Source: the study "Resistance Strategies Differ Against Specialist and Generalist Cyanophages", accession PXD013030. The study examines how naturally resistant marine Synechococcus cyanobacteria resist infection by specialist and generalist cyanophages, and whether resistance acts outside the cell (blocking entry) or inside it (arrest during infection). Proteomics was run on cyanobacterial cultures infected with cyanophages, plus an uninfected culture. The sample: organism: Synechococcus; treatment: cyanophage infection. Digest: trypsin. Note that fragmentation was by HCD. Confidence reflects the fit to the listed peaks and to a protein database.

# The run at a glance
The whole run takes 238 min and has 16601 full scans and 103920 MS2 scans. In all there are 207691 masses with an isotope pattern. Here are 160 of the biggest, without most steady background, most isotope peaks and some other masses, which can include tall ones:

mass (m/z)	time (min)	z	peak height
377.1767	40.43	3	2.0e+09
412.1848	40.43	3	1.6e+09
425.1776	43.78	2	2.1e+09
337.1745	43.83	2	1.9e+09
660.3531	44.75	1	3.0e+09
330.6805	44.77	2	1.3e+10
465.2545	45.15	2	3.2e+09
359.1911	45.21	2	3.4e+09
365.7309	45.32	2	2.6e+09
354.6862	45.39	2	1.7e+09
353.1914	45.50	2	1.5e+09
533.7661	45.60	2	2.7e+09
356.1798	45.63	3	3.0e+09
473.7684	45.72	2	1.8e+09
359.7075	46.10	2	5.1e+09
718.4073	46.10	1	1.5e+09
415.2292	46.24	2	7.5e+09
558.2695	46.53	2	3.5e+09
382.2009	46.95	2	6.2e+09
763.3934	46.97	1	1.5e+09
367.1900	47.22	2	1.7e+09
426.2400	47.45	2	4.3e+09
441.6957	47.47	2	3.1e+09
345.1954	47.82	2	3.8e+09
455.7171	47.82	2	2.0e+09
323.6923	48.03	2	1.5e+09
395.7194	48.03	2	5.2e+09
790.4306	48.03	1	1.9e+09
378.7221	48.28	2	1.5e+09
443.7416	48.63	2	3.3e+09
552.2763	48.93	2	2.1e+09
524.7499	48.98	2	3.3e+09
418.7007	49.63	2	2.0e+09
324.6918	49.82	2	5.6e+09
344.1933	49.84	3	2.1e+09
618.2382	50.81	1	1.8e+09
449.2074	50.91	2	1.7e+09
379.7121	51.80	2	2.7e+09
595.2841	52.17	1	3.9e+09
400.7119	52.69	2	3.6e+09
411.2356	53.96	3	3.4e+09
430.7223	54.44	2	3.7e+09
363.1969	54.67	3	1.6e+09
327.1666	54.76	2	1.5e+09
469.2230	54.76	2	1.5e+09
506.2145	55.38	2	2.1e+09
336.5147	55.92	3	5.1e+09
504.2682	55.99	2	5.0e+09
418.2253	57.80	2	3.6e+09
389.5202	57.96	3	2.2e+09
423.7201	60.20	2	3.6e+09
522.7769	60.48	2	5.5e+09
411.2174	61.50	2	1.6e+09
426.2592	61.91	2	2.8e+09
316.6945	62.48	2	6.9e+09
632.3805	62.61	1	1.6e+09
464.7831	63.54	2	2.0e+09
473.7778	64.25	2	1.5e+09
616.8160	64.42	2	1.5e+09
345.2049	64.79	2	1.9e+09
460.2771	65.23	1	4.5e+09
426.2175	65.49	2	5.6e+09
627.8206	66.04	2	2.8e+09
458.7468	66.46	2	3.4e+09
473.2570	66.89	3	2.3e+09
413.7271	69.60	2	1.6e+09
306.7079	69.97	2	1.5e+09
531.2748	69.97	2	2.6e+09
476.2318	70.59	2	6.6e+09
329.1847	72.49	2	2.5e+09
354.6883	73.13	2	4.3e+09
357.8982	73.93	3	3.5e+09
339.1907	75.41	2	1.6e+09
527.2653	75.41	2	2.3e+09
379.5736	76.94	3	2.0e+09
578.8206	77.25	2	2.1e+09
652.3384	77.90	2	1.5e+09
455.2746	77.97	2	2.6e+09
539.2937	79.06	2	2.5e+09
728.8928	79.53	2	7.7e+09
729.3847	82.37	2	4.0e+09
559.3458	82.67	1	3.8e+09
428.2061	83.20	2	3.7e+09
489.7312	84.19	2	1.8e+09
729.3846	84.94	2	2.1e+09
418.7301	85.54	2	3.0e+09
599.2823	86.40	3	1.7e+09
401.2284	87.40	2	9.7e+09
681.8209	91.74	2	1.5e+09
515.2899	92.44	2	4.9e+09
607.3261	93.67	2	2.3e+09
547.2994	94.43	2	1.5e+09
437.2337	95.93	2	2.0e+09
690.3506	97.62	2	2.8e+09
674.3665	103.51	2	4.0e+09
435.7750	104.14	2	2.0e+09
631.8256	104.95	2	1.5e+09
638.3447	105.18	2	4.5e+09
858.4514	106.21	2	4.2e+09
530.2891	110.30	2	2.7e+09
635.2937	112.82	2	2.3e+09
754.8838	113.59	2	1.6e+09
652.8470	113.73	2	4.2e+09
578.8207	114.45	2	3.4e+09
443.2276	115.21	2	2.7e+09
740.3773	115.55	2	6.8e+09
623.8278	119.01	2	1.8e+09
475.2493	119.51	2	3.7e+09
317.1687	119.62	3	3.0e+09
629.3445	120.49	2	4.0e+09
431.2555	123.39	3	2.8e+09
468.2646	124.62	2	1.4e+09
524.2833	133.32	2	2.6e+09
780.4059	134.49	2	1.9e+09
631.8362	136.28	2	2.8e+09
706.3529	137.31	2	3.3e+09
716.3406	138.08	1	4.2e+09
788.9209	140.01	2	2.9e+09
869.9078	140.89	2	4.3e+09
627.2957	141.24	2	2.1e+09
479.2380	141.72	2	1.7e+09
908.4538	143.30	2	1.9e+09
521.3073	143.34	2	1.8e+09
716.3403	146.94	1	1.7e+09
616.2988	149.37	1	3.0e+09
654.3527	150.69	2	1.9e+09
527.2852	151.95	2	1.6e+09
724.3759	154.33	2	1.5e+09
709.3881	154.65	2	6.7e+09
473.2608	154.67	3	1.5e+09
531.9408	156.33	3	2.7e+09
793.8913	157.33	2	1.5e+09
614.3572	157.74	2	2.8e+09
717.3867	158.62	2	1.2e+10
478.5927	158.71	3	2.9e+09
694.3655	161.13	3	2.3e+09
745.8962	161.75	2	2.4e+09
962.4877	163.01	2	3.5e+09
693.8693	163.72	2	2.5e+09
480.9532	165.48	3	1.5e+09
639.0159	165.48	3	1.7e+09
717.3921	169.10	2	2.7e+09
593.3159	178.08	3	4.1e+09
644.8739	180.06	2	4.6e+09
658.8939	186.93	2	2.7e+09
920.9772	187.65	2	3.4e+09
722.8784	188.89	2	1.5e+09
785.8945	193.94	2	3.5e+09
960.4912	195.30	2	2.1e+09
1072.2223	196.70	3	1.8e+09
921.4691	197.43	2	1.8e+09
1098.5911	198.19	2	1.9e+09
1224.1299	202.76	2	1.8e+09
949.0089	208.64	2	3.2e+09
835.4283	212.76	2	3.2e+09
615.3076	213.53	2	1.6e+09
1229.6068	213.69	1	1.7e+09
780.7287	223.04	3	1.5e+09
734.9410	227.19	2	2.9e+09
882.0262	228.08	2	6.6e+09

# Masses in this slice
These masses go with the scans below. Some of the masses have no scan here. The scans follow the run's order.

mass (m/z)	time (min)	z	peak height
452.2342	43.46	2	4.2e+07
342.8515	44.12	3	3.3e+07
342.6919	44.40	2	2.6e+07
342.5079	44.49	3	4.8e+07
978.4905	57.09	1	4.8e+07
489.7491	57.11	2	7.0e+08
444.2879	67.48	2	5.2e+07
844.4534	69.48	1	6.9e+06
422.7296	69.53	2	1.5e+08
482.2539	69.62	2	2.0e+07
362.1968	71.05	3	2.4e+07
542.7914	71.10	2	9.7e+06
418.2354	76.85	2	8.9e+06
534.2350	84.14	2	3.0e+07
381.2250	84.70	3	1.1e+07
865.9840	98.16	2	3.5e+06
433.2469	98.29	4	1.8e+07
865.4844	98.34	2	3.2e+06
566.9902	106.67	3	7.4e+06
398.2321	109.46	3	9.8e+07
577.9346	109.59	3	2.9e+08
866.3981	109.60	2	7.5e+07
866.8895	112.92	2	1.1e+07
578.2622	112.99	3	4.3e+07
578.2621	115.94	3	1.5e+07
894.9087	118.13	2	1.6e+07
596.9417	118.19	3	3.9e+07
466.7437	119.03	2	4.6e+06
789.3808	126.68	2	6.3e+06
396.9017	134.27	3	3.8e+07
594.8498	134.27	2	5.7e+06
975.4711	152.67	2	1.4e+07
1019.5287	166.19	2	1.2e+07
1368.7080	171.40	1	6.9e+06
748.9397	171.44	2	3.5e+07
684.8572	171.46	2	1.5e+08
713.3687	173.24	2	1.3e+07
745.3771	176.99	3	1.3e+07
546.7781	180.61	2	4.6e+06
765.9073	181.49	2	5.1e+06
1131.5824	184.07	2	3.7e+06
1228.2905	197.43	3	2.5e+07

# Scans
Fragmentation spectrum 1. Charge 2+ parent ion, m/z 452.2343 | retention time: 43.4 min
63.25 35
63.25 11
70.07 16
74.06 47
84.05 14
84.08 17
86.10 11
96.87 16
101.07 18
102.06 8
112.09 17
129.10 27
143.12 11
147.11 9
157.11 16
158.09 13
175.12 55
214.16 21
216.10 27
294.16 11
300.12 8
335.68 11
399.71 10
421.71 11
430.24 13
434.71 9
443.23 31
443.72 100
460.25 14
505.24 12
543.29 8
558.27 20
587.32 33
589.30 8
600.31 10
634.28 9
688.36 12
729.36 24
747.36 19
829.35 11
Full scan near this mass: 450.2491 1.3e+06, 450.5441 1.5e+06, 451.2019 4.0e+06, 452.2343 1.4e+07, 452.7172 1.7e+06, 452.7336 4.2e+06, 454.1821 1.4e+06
Putative peptide: RIEGSGER, probability 90%
Fragment ions: 175.12 (y1) | 505.24 (y5) | 634.28 (y6) | 747.36 (y7) | 543.29 (b5) | 600.31 (b6) | 729.36 (b7) | 157.11 (y1-18) | 158.09 (y1-17) | 216.10 (y4-17^2) | 443.23 (precursor-18^2) | 443.72 (precursor-17^2) | 84.05 (Imm-E-18) | 86.10 (Imm-L/I) | 102.06 (Imm-E) | 112.09 (Imm-R-17)

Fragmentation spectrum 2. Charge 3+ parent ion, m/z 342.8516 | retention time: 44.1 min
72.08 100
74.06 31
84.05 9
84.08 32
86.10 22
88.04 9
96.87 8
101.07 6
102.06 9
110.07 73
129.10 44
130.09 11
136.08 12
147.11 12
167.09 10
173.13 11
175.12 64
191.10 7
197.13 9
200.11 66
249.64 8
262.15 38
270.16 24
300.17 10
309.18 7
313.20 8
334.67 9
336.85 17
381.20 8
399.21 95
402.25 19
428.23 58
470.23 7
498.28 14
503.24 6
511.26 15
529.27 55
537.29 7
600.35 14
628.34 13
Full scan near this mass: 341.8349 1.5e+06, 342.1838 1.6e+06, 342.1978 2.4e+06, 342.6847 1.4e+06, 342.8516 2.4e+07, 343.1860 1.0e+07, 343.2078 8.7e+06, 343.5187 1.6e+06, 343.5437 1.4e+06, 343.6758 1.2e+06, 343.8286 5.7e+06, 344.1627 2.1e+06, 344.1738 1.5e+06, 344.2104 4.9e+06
Putative peptide: RGVDTVHSR, probability 90%
Fragment ions: 175.12 (y1) | 262.15 (y2) | 399.21 (y3) | 200.11 (y3^2) | 498.28 (y4) | 249.64 (y4^2) | 300.17 (y5^2) | 313.20 (b3) | 428.23 (b4) | 529.27 (b5) | 628.34 (b6) | 381.20 (y3-18) | 191.10 (y3-18^2) | 511.26 (b5-18) | 600.35 (a6) | 336.85 (precursor-18^3) | 72.08 (Imm-V) | 74.06 (Imm-T) | 88.04 (Imm-D) | 110.07 (Imm-H)

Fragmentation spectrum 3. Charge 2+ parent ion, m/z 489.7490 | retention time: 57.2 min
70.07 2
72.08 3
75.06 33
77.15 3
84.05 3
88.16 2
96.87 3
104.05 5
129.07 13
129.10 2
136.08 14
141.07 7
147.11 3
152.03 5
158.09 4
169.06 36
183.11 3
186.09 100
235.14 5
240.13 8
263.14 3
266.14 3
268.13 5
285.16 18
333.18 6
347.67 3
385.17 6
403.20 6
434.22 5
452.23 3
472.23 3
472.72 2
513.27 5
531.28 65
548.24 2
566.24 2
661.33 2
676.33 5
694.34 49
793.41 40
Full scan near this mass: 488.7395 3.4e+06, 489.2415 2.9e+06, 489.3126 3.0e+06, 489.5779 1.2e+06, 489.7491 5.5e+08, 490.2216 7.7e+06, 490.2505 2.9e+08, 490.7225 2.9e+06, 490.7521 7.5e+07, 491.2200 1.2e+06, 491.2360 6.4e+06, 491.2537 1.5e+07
Putative peptide: GQVYPTGEK, probability 99%
Fragment ions: 147.11 (y1) | 333.18 (y3) | 434.22 (y4) | 531.28 (y5) | 266.14 (y5^2) | 694.34 (y6) | 347.67 (y6^2) | 793.41 (y7) | 186.09 (b2) | 285.16 (b3) | 129.10 (y1-18) | 513.27 (y5-18) | 676.33 (y6-18) | 452.23 (y8-18^2) | 169.06 (b2-17) | 268.13 (b3-17) | 158.09 (a2) | 235.14 (int VY-28) | 263.14 (int VY) | 385.17 (int PTGE) | 70.07 (Imm-P) | 72.08 (Imm-V) | 84.05 (Imm-E-18) | 136.08 (Imm-Y)

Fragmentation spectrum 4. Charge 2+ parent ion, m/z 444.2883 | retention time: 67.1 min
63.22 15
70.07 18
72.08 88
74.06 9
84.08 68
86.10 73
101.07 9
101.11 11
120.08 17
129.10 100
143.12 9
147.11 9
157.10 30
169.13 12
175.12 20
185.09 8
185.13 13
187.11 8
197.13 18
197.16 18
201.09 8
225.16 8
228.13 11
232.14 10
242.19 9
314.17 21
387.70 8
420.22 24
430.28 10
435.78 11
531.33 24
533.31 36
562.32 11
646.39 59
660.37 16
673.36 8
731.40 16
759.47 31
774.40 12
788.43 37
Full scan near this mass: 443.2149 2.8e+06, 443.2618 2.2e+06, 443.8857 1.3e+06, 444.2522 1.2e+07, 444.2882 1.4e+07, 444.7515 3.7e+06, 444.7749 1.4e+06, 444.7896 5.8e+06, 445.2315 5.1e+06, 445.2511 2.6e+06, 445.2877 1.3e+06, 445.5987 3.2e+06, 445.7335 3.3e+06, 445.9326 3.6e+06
Putative peptide: KLILSASR, probability 99%
Fragment ions: 175.12 (y1) | 420.22 (y4) | 533.31 (y5) | 646.39 (y6) | 759.47 (y7) | 242.19 (b2) | 225.16 (b2-17) | 101.11 (a1) | 84.08 (Imm-K-17) | 86.10 (Imm-L/I)
Further peaks fit a co-eluting peptide: VGAETALAR/2 at m/z 444.25, with 157.10 (b2) | 228.13 (b3) | 430.28 (y4) | 531.33 (y5) | 660.37 (y6) | 731.40 (y7) | 788.43 (y8)

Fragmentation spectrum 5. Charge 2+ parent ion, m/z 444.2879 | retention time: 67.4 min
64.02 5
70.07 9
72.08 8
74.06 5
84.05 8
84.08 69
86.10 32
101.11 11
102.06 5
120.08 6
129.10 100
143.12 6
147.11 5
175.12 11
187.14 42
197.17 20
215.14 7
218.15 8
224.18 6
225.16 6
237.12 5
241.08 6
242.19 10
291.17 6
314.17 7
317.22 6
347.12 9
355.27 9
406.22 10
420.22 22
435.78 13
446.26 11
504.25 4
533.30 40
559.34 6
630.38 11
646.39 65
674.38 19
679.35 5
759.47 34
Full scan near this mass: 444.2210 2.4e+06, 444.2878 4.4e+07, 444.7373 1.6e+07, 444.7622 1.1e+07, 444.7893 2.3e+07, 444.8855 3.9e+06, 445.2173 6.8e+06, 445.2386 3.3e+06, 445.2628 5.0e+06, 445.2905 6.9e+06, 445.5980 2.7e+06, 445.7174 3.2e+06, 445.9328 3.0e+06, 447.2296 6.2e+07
The same precursor as scan 4 and at about the same time. Shared peaks include scan 4's b2, y1, y4, y5, y6 and y7.
Putative peptide: KLILSASR, probability 99%
Fragment ions: 175.12 (y1) | 420.22 (y4) | 533.30 (y5) | 646.39 (y6) | 759.47 (y7) | 242.19 (b2) | 355.27 (b3) | 224.18 (b2-18) | 225.16 (b2-17) | 101.11 (a1) | 435.78 (precursor-17^2) | 84.08 (Imm-K-17) | 86.10 (Imm-L/I)
Further peaks fit a co-eluting peptide: EEALEVAK/2 at m/z 444.74, with 147.11 (y1) | 218.15 (y2) | 317.22 (y3) | 446.26 (y4) | 559.34 (y5) | 630.38 (y6)

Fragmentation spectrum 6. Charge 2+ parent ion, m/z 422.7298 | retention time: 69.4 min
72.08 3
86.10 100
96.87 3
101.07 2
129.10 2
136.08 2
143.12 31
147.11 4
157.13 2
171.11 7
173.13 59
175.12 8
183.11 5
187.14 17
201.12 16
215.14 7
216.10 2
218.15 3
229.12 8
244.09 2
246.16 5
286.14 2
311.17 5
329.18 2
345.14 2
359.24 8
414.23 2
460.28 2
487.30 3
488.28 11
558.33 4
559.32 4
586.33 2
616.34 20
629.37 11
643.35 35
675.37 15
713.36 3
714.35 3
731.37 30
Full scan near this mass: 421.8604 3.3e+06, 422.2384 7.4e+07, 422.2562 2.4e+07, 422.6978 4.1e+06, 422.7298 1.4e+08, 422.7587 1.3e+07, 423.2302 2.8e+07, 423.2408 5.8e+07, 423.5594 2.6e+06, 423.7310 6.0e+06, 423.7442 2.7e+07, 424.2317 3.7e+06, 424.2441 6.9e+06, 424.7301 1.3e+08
Putative peptide: LN(+0.98)GAEIAR, probability 99%
Fragment ions: 175.12 (y1) | 246.16 (y2) | 359.24 (y3) | 488.28 (y4) | 559.32 (y5) | 616.34 (y6) | 731.37 (y7) | 229.12 (b2) | 286.14 (b3) | 713.36 (y7-18) | 714.35 (y7-17) | 201.12 (a2) | 244.09 (int N(+0.98)GA) | 86.10 (Imm-L/I)

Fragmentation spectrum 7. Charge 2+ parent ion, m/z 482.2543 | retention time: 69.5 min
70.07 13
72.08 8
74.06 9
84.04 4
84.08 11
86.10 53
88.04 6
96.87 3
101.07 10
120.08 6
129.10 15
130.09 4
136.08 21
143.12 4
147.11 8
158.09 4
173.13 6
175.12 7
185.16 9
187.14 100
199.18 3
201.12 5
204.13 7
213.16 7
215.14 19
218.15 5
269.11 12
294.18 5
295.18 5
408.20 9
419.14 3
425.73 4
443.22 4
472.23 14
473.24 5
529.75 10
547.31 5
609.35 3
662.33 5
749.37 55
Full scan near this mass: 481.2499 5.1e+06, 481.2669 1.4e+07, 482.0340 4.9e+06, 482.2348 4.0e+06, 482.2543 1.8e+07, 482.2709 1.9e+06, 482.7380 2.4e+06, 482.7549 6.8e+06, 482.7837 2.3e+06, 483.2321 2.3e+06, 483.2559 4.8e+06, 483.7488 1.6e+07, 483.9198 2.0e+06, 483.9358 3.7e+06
Putative peptide: TLSDSELAK, probability 99%
Fragment ions: 147.11 (y1) | 218.15 (y2) | 547.31 (y5) | 662.33 (y6) | 749.37 (y7) | 215.14 (b2) | 129.10 (y1-18) | 130.09 (y1-17) | 201.12 (y2-17) | 74.06 (a1) | 187.14 (a2) | 419.14 (int SDSE) | 84.04 (Imm-E-18) | 84.08 (Imm-K-17) | 86.10 (Imm-L/I) | 88.04 (Imm-D)

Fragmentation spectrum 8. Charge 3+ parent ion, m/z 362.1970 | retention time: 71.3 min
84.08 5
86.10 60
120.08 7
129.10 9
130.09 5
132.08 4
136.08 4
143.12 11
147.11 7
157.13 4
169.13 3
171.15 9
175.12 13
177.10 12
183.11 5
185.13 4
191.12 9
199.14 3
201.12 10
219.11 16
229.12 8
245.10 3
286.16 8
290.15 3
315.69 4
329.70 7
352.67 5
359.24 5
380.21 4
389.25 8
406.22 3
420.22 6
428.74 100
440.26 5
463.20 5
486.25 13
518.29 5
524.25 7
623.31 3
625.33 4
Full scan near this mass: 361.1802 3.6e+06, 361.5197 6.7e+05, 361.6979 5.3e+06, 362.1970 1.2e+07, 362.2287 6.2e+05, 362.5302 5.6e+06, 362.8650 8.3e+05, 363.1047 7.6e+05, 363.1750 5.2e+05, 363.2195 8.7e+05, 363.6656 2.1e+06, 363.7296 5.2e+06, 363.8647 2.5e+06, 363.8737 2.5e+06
Putative peptide: IDPERDALR, probability 99%
Fragment ions: 175.12 (y1) | 359.24 (y3) | 315.69 (y5^2) | 380.21 (y6^2) | 428.74 (y7^2) | 286.16 (y7^3) | 486.25 (y8^2) | 229.12 (b2) | 420.22 (y7-17^2) | 201.12 (a2) | 157.13 (int AL-28) | 185.13 (int AL) | 86.10 (Imm-L/I)

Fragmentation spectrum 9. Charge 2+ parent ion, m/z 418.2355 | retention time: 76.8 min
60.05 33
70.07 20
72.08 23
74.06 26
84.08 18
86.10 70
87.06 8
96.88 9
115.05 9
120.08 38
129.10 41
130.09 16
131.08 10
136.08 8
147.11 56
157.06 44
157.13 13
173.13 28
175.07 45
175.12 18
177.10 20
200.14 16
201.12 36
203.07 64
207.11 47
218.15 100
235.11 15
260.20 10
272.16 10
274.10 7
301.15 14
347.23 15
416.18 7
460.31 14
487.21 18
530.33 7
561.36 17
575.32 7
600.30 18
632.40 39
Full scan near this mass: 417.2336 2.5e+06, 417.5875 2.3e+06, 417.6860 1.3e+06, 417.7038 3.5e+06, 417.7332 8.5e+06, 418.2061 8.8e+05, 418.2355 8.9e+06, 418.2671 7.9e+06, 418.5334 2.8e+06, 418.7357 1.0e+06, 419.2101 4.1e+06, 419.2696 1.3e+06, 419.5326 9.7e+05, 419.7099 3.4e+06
Putative peptide: SDATLSLK picked at isotope +1, probability 99%
Fragment ions: 147.11 (y1) | 260.20 (y2) | 347.23 (y3) | 460.31 (y4) | 561.36 (y5) | 632.40 (y6) | 203.07 (b2) | 274.10 (b3) | 129.10 (y1-18) | 130.09 (y1-17) | 60.05 (a1) | 175.07 (a2) | 74.06 (Imm-T) | 84.08 (Imm-K-17) | 86.10 (Imm-L/I)

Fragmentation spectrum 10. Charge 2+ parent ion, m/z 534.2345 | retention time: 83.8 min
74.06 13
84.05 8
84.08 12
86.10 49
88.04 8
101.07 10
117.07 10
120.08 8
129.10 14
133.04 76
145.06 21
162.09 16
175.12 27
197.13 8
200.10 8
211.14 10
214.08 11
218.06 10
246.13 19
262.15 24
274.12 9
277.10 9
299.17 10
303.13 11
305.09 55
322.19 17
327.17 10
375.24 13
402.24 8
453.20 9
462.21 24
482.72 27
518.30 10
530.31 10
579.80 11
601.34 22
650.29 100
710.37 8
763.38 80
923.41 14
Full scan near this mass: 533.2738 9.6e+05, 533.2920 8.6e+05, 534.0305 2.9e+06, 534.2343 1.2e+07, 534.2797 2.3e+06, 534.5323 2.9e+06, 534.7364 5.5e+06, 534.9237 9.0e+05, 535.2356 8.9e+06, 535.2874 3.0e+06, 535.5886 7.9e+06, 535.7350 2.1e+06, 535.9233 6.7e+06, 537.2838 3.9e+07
Putative peptide: SGC(+57.02)LDC(+57.02)LSR, probability 99%
Fragment ions: 175.12 (y1) | 262.15 (y2) | 375.24 (y3) | 650.29 (y5) | 763.38 (y6) | 923.41 (y7) | 462.21 (y7^2) | 145.06 (b2) | 305.09 (b3) | 453.20 (y7-18^2) | 117.07 (a2) | 277.10 (a3) | 218.06 (int GC(+57.02)) | 246.13 (int C(+57.02)L-28) | 274.12 (int C(+57.02)L) | 86.10 (Imm-L/I) | 88.04 (Imm-D) | 133.04 (Imm-C(cam))

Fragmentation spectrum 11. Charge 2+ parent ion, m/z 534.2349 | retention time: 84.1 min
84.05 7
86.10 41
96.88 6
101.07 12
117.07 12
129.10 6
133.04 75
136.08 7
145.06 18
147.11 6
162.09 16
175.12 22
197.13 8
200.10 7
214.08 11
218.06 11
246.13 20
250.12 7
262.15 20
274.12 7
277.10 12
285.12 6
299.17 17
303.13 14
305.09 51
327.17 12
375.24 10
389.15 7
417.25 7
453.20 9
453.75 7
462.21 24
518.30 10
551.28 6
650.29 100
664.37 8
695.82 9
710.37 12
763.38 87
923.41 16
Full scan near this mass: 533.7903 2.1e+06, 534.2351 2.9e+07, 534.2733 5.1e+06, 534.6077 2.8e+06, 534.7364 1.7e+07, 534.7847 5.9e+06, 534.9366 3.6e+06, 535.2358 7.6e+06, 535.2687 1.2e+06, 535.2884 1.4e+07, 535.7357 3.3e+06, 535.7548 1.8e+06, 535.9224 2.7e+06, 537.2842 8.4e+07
The same precursor as scan 10 and at about the same time. Shared peaks include scan 10's b3, y1, y2, y3, y5, y6, y7 and y7^2.
Putative peptide: SGC(+57.02)LDC(+57.02)LSR, probability 99%
Fragment ions: 175.12 (y1) | 262.15 (y2) | 375.24 (y3) | 650.29 (y5) | 763.38 (y6) | 923.41 (y7) | 462.21 (y7^2) | 145.06 (b2) | 305.09 (b3) | 453.20 (y7-18^2) | 117.07 (a2) | 277.10 (a3) | 218.06 (int GC(+57.02)) | 246.13 (int C(+57.02)L-28) | 274.12 (int C(+57.02)L) | 389.15 (int C(+57.02)LD) | 86.10 (Imm-L/I) | 133.04 (Imm-C(cam))

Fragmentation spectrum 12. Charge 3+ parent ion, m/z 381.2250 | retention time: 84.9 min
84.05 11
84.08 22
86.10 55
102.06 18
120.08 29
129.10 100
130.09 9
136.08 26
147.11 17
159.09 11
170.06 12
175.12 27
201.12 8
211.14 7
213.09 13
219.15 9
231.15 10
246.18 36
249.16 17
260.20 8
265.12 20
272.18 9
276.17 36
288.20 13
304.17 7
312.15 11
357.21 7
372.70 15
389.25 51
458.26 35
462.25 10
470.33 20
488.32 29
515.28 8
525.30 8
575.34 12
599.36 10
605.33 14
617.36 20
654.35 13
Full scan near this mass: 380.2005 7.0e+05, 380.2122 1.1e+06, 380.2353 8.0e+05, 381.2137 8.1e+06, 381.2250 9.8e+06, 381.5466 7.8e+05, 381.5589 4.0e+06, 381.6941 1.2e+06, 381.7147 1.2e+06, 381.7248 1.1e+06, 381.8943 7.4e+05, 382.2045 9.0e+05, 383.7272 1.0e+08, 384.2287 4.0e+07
Putative peptide: LKDPAEVTIR, probability 99%
Fragment ions: 175.12 (y1) | 288.20 (y2) | 389.25 (y3) | 488.32 (y4) | 617.36 (y5) | 357.21 (b3) | 525.30 (b5) | 654.35 (b6) | 599.36 (y5-18) | 84.05 (Imm-E-18) | 84.08 (Imm-K-17) | 86.10 (Imm-L/I) | 102.06 (Imm-E)

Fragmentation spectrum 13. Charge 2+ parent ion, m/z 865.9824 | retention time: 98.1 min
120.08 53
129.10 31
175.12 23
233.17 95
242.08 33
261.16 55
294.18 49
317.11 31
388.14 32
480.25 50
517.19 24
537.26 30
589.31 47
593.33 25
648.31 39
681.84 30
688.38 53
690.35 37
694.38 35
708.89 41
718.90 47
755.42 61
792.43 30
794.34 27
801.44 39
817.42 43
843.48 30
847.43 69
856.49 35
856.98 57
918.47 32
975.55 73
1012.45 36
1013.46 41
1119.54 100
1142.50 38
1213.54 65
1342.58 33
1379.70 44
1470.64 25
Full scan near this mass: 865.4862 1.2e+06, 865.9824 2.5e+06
Putative peptide: KGQAGQK(+58.01)PALTIGEFK, probability 30%
Fragment ions: 294.18 (y2) | 480.25 (y4) | 593.33 (y5) | 694.38 (y6) | 975.55 (y9) | 129.10 (y1-18) | 856.98 (precursor-18^2) | 120.08 (Imm-F)

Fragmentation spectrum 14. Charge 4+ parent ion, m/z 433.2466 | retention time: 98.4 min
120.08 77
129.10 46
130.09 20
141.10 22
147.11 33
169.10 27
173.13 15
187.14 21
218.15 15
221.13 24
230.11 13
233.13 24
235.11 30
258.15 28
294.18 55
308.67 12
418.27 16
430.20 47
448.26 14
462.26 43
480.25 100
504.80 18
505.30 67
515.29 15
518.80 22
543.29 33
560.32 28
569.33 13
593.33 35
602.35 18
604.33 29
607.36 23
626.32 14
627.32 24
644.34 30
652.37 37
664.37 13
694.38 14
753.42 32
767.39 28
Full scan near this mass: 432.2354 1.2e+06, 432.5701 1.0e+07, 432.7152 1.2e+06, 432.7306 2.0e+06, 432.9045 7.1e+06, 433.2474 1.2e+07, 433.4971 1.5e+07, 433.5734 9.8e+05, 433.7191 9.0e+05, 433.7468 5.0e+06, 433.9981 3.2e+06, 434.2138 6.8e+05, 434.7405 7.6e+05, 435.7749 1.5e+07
Putative peptide: (+57.02)-KGQAGQKPALTIGEFK, probability 25% / K(+57.02)GQAGQKPALTIGEFK, probability 10%
Fragment ions under the best match: 147.11 (y1) | 294.18 (y2) | 480.25 (y4) | 593.33 (y5) | 694.38 (y6) | 627.32 (b6) | 462.26 (b9^2) | 518.80 (b10^2) | 569.33 (b11^2) | 129.10 (y1-18) | 130.09 (y1-17) | 560.32 (b11-18^2) | 141.10 (int PA-28) | 169.10 (int PA) | 120.08 (Imm-F)

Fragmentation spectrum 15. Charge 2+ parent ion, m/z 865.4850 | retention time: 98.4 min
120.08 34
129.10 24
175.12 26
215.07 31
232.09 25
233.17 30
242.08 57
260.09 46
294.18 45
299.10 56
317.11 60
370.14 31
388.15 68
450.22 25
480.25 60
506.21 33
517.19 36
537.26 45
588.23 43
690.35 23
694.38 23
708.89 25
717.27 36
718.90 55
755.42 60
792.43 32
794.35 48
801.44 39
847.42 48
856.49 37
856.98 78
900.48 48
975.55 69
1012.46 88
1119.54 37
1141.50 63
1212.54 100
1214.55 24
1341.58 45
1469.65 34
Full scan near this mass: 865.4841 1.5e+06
Putative peptide: KGQAGQK(+57.02)PALTIGEFK, probability 35%
Fragment ions: 294.18 (y2) | 480.25 (y4) | 694.38 (y6) | 975.55 (y9) | 801.44 (y15^2) | 755.42 (b7) | 718.90 (b14^2) | 792.43 (b15^2) | 129.10 (y1-18) | 120.08 (Imm-F)

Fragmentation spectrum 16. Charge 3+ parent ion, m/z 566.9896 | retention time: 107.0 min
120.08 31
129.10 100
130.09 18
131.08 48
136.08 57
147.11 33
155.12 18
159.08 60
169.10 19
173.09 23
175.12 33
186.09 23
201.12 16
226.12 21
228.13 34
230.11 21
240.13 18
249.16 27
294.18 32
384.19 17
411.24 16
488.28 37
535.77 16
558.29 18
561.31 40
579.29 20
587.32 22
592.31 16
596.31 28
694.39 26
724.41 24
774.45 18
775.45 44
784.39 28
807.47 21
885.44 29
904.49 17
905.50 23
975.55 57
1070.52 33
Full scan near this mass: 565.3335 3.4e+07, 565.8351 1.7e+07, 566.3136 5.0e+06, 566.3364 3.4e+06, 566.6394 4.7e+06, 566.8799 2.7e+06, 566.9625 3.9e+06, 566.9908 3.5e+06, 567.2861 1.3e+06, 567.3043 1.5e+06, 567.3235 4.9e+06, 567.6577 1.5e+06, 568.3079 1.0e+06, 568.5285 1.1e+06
Putative peptide: (+26.02)-KGQAGQKPALTIGEFK, probability 70%
Fragment ions: 147.11 (y1) | 294.18 (y2) | 694.39 (y6) | 807.47 (y7) | 975.55 (y9) | 488.28 (y9^2) | 155.12 (b1) | 411.24 (b4) | 596.31 (b6) | 724.41 (b7) | 129.10 (y1-18) | 130.09 (y1-17) | 226.12 (b5-17^2) | 579.29 (b6-17) | 561.31 (precursor-17^3) | 120.08 (Imm-F)

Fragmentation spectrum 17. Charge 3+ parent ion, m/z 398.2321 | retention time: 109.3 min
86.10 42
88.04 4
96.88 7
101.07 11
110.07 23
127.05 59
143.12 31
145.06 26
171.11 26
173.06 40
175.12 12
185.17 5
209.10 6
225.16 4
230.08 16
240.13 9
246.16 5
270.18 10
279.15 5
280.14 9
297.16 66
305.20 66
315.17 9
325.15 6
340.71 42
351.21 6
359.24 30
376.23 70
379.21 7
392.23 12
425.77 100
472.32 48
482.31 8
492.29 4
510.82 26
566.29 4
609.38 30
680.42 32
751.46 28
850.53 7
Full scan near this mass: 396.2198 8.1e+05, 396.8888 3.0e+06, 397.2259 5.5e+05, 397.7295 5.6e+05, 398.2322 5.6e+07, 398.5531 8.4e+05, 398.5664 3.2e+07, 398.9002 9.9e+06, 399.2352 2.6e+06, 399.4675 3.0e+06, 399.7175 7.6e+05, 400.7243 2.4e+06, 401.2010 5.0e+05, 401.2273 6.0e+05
Putative peptide: no reliable match

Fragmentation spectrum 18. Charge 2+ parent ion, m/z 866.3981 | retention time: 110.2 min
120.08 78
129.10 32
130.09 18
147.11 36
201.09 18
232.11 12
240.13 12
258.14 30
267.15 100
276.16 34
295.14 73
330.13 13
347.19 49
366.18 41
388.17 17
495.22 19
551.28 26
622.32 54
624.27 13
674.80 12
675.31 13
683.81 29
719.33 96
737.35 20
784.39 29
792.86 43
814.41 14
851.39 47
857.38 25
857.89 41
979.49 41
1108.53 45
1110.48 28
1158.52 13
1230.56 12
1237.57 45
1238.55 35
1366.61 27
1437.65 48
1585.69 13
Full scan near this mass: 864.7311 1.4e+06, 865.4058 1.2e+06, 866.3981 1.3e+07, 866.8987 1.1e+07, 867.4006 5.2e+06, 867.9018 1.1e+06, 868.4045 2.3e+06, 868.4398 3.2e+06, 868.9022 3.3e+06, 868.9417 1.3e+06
Putative peptide: FFAEEEKNDAGFAEK, probability 99%
Fragment ions: 147.11 (y1) | 276.16 (y2) | 347.19 (y3) | 551.28 (y5) | 622.32 (y6) | 737.35 (y7) | 851.39 (y8) | 979.49 (y9) | 1108.53 (y10) | 1237.57 (y11) | 1366.61 (y12) | 683.81 (y12^2) | 1437.65 (y13) | 719.33 (y13^2) | 792.86 (y14^2) | 295.14 (b2) | 366.18 (b3) | 495.22 (b4) | 624.27 (b5) | 1110.48 (b9) | 1585.69 (b14) | 129.10 (y1-18) | 130.09 (y1-17) | 258.14 (y2-18) | 674.80 (y12-18^2) | 267.15 (a2) | 857.89 (precursor-17^2) | 201.09 (int AE) | 330.13 (int AEE) | 120.08 (Imm-F) | 675.31 (y12-18^2 M+1)

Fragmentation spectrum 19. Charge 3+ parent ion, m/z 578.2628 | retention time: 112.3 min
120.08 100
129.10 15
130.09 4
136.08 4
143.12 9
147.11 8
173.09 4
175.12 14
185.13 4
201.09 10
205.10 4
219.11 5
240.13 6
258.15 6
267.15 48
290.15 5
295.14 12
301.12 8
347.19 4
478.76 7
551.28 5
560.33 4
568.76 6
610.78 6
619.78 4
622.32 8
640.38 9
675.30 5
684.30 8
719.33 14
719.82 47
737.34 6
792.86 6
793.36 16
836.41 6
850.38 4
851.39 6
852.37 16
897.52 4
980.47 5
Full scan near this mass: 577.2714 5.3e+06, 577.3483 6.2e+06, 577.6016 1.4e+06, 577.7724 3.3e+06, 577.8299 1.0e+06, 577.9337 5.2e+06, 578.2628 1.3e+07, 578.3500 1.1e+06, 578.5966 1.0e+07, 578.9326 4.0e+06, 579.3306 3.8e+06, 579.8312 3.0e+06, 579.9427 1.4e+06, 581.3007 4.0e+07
Against scan 18, this peptide measures about 0.98 Da heavier. Shared peaks include scan 18's b2, y1, y3, y5, y6 and y7. Moved by the same mass, divided by the ion's charge: that scan's y8 to 852.37, y9 to 980.47, y12^2 to 684.30, y13^2 to 719.82, y14^2 to 793.36.
Putative peptide: FFAEEEKN(+0.98)DAGFAEK, probability 99%
Fragment ions: 147.11 (y1) | 347.19 (y3) | 551.28 (y5) | 622.32 (y6) | 737.34 (y7) | 852.37 (y8) | 980.47 (y9) | 619.78 (y11^2) | 684.30 (y12^2) | 719.82 (y13^2) | 793.36 (y14^2) | 295.14 (b2) | 129.10 (y1-18) | 130.09 (y1-17) | 258.15 (y2-18) | 610.78 (y11-18^2) | 675.30 (y12-18^2) | 267.15 (a2) | 173.09 (int AE-28) | 201.09 (int AE) | 205.10 (int GF) | 219.11 (int FA) | 120.08 (Imm-F)

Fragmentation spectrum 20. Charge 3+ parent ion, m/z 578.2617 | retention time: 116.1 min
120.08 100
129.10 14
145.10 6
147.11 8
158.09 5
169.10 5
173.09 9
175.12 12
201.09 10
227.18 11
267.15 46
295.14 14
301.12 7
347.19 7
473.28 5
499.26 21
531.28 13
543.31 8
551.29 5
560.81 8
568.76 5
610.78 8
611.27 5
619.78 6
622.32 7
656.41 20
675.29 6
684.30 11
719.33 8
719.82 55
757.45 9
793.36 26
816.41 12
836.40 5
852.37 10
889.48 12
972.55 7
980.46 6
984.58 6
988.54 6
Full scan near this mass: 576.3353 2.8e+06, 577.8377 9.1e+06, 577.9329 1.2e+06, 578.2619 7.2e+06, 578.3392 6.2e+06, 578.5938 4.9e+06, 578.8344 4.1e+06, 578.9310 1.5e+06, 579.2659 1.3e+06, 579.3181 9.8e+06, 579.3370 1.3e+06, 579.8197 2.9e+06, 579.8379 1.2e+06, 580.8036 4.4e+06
The same precursor as scan 19, but 4 min later. Shared peaks include that scan's y5, y6, y8, y9, y11^2, y12^2, y13^2 and y14^2.
Putative peptide: FFAEEEKN(+0.98)DAGFAEK, probability 98%
Fragment ions: 147.11 (y1) | 347.19 (y3) | 551.29 (y5) | 622.32 (y6) | 852.37 (y8) | 980.46 (y9) | 619.78 (y11^2) | 684.30 (y12^2) | 719.82 (y13^2) | 793.36 (y14^2) | 295.14 (b2) | 129.10 (y1-18) | 719.33 (y7-18) | 610.78 (y11-18^2) | 611.27 (y11-17^2) | 675.29 (y12-18^2) | 267.15 (a2) | 173.09 (int AE-28) | 201.09 (int AE) | 120.08 (Imm-F)

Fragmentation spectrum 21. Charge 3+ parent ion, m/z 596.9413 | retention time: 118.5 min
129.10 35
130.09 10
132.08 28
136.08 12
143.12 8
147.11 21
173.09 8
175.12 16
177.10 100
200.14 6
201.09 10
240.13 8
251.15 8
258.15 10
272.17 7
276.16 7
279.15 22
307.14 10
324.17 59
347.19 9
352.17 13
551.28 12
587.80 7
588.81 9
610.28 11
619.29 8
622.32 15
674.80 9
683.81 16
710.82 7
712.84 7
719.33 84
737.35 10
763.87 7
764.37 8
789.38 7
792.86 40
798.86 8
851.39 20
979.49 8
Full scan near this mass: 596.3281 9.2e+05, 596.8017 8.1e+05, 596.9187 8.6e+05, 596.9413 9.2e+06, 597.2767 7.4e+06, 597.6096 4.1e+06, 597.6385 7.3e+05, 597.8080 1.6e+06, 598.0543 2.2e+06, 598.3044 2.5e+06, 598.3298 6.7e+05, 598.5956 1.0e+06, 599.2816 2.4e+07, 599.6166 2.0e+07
Against scan 18, the neutral mass is about 57.02 Da heavier. Shared peaks include that scan's y5, y6, y7, y8, y9, y12^2, y13^2 and y14^2. Shifted by that mass: scan 18's b2 to 352.17.
Putative peptide: (+57.02)-FFAEEEKNDAGFAEK, probability 85%
Fragment ions: 147.11 (y1) | 276.16 (y2) | 347.19 (y3) | 551.28 (y5) | 622.32 (y6) | 737.35 (y7) | 851.39 (y8) | 979.49 (y9) | 619.29 (y11^2) | 683.81 (y12^2) | 719.33 (y13^2) | 792.86 (y14^2) | 352.17 (b2) | 129.10 (y1-18) | 130.09 (y1-17) | 258.15 (y2-18) | 610.28 (y11-18^2) | 674.80 (y12-18^2) | 710.82 (y13-17^2) | 177.10 (a1) | 324.17 (a2) | 173.09 (int AE-28) | 201.09 (int AE)

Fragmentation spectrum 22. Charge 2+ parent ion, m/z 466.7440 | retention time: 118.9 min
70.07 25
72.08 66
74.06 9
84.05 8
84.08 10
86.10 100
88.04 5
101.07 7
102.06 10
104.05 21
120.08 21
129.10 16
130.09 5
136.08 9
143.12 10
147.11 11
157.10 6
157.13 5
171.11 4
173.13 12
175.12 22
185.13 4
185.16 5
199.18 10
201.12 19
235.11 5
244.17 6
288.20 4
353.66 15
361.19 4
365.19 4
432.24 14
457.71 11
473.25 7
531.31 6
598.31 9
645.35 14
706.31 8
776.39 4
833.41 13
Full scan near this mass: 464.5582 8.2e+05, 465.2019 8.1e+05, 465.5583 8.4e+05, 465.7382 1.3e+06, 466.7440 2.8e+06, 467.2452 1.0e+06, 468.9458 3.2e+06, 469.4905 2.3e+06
Putative peptide: VGMNVAWR, probability 99%
Fragment ions: 175.12 (y1) | 432.24 (y3) | 531.31 (y4) | 645.35 (y5) | 776.39 (y6) | 833.41 (y7) | 157.10 (b2) | 129.10 (a2) | 72.08 (Imm-V) | 104.05 (Imm-M)

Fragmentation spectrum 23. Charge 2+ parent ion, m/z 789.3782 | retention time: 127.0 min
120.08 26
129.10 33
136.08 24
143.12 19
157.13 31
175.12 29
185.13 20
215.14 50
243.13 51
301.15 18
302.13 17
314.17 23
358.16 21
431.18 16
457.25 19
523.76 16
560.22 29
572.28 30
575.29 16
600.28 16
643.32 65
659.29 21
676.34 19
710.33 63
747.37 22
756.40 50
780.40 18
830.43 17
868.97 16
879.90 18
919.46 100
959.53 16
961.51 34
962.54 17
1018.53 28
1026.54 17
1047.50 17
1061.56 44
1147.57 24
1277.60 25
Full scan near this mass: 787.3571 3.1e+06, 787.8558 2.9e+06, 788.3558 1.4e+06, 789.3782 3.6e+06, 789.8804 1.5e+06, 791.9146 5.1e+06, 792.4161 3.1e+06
Putative peptide: SDVEEVYLADRPAN, probability 99%
Fragment ions: 301.15 (y3) | 457.25 (y4) | 572.28 (y5) | 643.32 (y6) | 756.40 (y7) | 919.46 (y8) | 1018.53 (y9) | 1147.57 (y10) | 302.13 (b3) | 431.18 (b4) | 560.22 (b5) | 659.29 (b6) | 1277.60 (b11) | 157.13 (int LA-28) | 185.13 (int LA) | 358.16 (int VEE) | 136.08 (Imm-Y)

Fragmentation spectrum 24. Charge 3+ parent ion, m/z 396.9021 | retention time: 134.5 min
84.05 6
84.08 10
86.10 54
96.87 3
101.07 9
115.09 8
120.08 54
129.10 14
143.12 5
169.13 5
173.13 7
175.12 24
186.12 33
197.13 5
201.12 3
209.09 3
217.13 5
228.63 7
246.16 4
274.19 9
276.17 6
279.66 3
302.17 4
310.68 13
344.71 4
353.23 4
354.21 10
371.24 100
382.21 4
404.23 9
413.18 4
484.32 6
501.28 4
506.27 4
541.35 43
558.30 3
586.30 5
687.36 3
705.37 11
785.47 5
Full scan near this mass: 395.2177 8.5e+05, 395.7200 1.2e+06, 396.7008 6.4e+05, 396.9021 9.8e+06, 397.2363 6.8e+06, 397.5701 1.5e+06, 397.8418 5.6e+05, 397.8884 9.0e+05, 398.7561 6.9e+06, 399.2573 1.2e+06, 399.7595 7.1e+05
Putative peptide: FKQPFGLPVR, probability 99%
Fragment ions: 175.12 (y1) | 274.19 (y2) | 371.24 (y3) | 186.12 (y3^2) | 484.32 (y4) | 541.35 (y5) | 344.71 (y6^2) | 785.47 (y7) | 276.17 (b2) | 404.23 (b3) | 501.28 (b4) | 705.37 (b6) | 353.23 (y3-18) | 354.21 (y3-17) | 687.36 (b6-18) | 169.13 (int PV-28) | 197.13 (int PV) | 84.05 (Imm-Q-17) | 84.08 (Imm-K-17) | 86.10 (Imm-L/I) | 101.07 (Imm-Q) | 120.08 (Imm-F)

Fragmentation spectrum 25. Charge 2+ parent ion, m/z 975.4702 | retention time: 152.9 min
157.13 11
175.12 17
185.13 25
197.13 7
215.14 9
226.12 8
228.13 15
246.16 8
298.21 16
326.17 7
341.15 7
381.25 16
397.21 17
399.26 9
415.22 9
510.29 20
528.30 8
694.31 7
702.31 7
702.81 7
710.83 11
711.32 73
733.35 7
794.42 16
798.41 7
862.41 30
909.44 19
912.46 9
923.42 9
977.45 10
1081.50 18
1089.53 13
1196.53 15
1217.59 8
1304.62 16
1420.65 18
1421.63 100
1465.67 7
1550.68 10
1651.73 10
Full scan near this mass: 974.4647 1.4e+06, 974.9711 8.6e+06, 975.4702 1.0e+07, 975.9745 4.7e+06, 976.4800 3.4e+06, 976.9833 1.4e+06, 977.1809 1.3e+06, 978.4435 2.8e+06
Putative peptide: LNVDGFSQINPASM(+15.99)GEVR, probability 90%
Fragment ions: 175.12 (y1) | 694.31 (y6) | 862.41 (y8) | 1089.53 (y10) | 1217.59 (y11) | 1304.62 (y12) | 228.13 (b2) | 733.35 (b7) | 798.41 (y8-64)

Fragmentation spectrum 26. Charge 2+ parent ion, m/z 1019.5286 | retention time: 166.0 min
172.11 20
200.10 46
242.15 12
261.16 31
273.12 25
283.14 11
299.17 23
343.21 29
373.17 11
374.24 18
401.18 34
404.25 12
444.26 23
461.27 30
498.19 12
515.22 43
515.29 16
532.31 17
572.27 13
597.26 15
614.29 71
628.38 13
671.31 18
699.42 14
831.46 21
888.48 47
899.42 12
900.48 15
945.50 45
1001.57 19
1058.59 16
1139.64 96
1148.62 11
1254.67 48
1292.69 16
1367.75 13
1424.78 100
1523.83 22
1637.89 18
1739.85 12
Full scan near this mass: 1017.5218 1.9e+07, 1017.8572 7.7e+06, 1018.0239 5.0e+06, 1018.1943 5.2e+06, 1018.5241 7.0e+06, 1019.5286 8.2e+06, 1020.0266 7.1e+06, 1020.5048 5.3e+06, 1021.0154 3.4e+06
Putative peptide: (+57.02)-TNQNVGLDPETLALATPAR, probability 55%
Fragment ions: 343.21 (y3) | 444.26 (y4) | 515.29 (y5) | 628.38 (y6) | 1139.64 (y11) | 1254.67 (y12) | 1367.75 (y13) | 1424.78 (y14) | 1637.89 (y16) | 273.12 (b2) | 401.18 (b3) | 515.22 (b4) | 614.29 (b5) | 671.31 (b6) | 899.42 (b8) | 498.19 (b4-17) | 597.26 (b5-17)

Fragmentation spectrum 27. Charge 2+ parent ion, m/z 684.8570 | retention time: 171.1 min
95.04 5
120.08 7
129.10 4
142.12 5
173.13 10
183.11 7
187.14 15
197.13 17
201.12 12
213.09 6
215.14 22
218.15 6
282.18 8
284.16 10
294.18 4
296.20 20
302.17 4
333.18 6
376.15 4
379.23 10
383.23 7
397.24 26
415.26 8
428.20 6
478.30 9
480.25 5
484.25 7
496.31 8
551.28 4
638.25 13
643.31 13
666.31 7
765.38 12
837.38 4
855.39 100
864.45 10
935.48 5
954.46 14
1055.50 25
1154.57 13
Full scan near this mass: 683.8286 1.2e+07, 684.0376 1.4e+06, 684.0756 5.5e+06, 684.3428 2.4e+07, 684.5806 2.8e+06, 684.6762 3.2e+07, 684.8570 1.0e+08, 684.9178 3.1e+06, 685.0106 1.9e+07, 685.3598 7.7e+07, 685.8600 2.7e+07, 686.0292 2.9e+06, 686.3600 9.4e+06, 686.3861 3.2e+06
Putative peptide: LTVTVPDYFDAK, probability 99%
Fragment ions: 218.15 (y2) | 333.18 (y3) | 480.25 (y4) | 643.31 (y5) | 855.39 (y7) | 428.20 (y7^2) | 954.46 (y8) | 1055.50 (y9) | 1154.57 (y10) | 215.14 (b2) | 415.26 (b4) | 129.10 (y1-18) | 201.12 (y2-17) | 837.38 (y7-18) | 197.13 (b2-18) | 296.20 (b3-18) | 397.24 (b4-18) | 496.31 (b5-18) | 187.14 (a2) | 213.09 (int PD) | 284.16 (int TVT-18) | 302.17 (int TVT) | 376.15 (int PDY) | 638.25 (int PDYFD) | 120.08 (Imm-F)
Further peaks fit a co-eluting peptide: VGQQAPDFTATAVVDQEFK/3 at m/z 684.34, with 294.18 (y2) | 484.25 (b5) | 551.28 (y4) | 666.31 (y5) | 765.38 (y6) | 864.45 (y7) | 935.48 (y8)

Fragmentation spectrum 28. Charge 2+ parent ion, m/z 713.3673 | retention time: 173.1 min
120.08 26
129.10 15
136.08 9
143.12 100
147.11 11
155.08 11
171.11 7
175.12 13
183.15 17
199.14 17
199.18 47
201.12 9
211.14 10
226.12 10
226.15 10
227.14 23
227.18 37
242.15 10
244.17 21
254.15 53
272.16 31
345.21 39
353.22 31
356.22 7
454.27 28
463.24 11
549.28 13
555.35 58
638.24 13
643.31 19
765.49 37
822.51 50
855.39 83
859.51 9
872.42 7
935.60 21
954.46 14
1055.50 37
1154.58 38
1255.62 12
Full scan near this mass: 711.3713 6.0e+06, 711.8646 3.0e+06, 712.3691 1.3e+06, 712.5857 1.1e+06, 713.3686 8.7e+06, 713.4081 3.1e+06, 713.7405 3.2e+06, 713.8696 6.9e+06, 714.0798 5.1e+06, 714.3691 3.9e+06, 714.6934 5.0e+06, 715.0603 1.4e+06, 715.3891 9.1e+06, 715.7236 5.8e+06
Compared with scan 27, this peptide measures about 57.02 Da heavier. Recurring here: scan 27's y5, y7, y8, y9 and y10. Moved by the same mass: that scan's b2 to 272.16.
Putative peptide: (+57.02)-LTVTVPDYFDAK, probability 80%
Fragment ions: 147.11 (y1) | 643.31 (y5) | 855.39 (y7) | 954.46 (y8) | 1055.50 (y9) | 1154.58 (y10) | 1255.62 (y11) | 171.11 (b1) | 272.16 (b2) | 129.10 (y1-18) | 201.12 (y2-17) | 254.15 (b2-18) | 353.22 (b3-18) | 454.27 (b4-18) | 143.12 (a1) | 244.17 (a2) | 638.24 (int PDYFD) | 120.08 (Imm-F) | 136.08 (Imm-Y)

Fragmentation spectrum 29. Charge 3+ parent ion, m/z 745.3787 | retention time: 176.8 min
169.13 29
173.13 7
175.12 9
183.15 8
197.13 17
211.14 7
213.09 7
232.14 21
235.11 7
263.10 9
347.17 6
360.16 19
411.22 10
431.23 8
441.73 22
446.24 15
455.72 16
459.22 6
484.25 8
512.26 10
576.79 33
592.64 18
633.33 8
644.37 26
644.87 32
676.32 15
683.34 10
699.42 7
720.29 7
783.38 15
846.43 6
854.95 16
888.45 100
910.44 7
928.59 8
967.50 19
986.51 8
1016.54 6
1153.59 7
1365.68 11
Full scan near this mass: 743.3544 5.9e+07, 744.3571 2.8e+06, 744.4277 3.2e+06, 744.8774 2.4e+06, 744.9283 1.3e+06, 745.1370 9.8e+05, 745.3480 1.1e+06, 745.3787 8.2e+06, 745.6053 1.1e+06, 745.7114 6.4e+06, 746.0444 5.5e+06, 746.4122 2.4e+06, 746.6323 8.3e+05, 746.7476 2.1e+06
Putative peptide: FDPVPLAEPDHGLTLADVN(+0.98)GR, probability 99%
Fragment ions: 175.12 (y1) | 232.14 (y2) | 347.17 (y3) | 446.24 (y4) | 846.43 (y8) | 1016.54 (y10) | 1153.59 (y11) | 1365.68 (y13) | 683.34 (y13^2) | 783.38 (y15^2) | 888.45 (y17^2) | 986.51 (y19^2) | 263.10 (b2) | 360.16 (b3) | 459.22 (b4) | 235.11 (a2) | 431.23 (a4) | 169.13 (int PV-28) | 183.15 (int PL-28) | 197.13 (int PV) | 211.14 (int PL) | 213.09 (int DP) | 411.22 (int PLAE)

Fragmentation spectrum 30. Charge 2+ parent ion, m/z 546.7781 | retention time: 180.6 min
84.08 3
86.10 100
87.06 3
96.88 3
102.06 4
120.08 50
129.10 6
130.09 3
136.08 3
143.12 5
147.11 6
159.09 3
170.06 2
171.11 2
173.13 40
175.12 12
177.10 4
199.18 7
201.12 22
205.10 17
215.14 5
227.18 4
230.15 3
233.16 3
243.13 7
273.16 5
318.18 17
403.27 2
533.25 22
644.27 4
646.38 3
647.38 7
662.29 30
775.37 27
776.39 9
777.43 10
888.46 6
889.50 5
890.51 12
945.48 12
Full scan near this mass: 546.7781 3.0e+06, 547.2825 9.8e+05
Putative peptide: FGLLEGWDR, probability 99%
Fragment ions: 175.12 (y1) | 533.25 (y4) | 662.29 (y5) | 775.37 (y6) | 888.46 (y7) | 945.48 (y8) | 205.10 (b2) | 318.18 (b3) | 177.10 (a2) | 143.12 (int GL-28) | 171.11 (int GL) | 199.18 (int LL-28) | 215.14 (int LE-28) | 227.18 (int LL) | 243.13 (int LE) | 86.10 (Imm-L/I) | 102.06 (Imm-E) | 120.08 (Imm-F) | 159.09 (Imm-W)

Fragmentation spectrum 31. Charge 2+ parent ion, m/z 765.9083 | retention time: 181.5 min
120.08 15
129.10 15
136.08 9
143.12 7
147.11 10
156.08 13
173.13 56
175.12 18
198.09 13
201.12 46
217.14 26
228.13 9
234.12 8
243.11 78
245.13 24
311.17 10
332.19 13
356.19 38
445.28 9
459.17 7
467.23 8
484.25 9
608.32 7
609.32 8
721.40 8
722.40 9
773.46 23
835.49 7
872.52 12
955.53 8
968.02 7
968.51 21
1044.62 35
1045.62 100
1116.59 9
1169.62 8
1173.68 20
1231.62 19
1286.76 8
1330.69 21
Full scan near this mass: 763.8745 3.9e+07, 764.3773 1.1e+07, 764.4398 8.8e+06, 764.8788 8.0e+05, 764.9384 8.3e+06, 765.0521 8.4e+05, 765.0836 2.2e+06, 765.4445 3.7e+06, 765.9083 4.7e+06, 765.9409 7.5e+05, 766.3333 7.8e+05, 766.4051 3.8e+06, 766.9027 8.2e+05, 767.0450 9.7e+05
Putative peptide: TVVDDEVSQLLNAK, probability 99%
Fragment ions: 147.11 (y1) | 332.19 (y3) | 445.28 (y4) | 773.46 (y7) | 872.52 (y8) | 1116.59 (y10) | 1231.62 (y11) | 1330.69 (y12) | 201.12 (b2) | 129.10 (y1-18) | 173.13 (a2) | 459.17 (int VDDE)

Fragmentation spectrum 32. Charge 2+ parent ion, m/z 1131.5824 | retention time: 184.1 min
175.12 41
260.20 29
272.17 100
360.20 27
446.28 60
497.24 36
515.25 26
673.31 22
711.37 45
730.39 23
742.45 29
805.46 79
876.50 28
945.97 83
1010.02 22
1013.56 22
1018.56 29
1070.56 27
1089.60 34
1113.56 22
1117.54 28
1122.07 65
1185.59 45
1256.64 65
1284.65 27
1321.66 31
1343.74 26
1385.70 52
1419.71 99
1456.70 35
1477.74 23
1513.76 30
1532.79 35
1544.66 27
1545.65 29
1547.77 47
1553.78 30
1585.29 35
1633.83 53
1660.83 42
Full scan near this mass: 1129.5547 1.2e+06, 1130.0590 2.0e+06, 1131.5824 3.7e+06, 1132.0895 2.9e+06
Putative peptide: ELSGAGLTIYGGEHAPYVWIK picked at isotope +1, probability 99%
Fragment ions: 260.20 (y2) | 446.28 (y3) | 805.46 (y6) | 876.50 (y7) | 1013.56 (y8) | 1256.64 (y11) | 1419.71 (y12) | 1532.79 (y13) | 1633.83 (y14) | 1010.02 (y19^2) | 515.25 (b6) | 1456.70 (b15) | 1553.78 (b16) | 497.24 (b6-18) | 711.37 (b8-18) | 1122.07 (precursor-18^2)

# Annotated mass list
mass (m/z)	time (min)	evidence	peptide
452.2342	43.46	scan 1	RIEGSGER
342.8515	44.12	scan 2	RGVDTVHSR
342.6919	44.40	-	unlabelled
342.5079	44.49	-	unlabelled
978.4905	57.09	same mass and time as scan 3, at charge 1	GQVYPTGEK
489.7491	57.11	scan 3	GQVYPTGEK
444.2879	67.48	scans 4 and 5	KLILSASR
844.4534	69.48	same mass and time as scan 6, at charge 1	LN(+0.98)GAEIAR
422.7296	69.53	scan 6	LN(+0.98)GAEIAR
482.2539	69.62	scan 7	TLSDSELAK
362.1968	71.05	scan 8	IDPERDALR
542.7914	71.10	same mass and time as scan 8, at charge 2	IDPERDALR
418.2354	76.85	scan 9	SDATLSLK picked at isotope +1
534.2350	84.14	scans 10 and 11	SGC(+57.02)LDC(+57.02)LSR
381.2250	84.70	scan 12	LKDPAEVTIR
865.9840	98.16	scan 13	KGQAGQK(+58.01)PALTIGEFK (only a guess)
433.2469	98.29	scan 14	(+57.02)-KGQAGQKPALTIGEFK (only a guess)
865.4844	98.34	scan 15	KGQAGQK(+57.02)PALTIGEFK (only a guess)
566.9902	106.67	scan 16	(+26.02)-KGQAGQKPALTIGEFK (uncertain)
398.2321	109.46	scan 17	unlabelled
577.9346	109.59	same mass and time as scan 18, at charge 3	FFAEEEKNDAGFAEK
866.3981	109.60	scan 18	FFAEEEKNDAGFAEK
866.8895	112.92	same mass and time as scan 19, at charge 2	FFAEEEKN(+0.98)DAGFAEK
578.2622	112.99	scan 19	FFAEEEKN(+0.98)DAGFAEK
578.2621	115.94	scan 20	FFAEEEKN(+0.98)DAGFAEK
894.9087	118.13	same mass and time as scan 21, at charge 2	(+57.02)-FFAEEEKNDAGFAEK
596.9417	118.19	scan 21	(+57.02)-FFAEEEKNDAGFAEK
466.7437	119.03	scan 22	VGMNVAWR
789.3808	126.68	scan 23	SDVEEVYLADRPAN
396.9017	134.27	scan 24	FKQPFGLPVR
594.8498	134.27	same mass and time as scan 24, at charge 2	FKQPFGLPVR
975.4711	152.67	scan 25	LNVDGFSQINPASM(+15.99)GEVR
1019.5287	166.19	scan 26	(+57.02)-TNQNVGLDPETLALATPAR (uncertain)
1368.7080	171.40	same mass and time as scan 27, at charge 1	LTVTVPDYFDAK
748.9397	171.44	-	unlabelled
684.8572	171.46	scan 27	LTVTVPDYFDAK
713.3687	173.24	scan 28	(+57.02)-LTVTVPDYFDAK (uncertain)
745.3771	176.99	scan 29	FDPVPLAEPDHGLTLADVN(+0.98)GR
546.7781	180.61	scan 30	FGLLEGWDR
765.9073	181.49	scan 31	TVVDDEVSQLLNAK
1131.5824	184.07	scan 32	ELSGAGLTIYGGEHAPYVWIK picked at isotope +1
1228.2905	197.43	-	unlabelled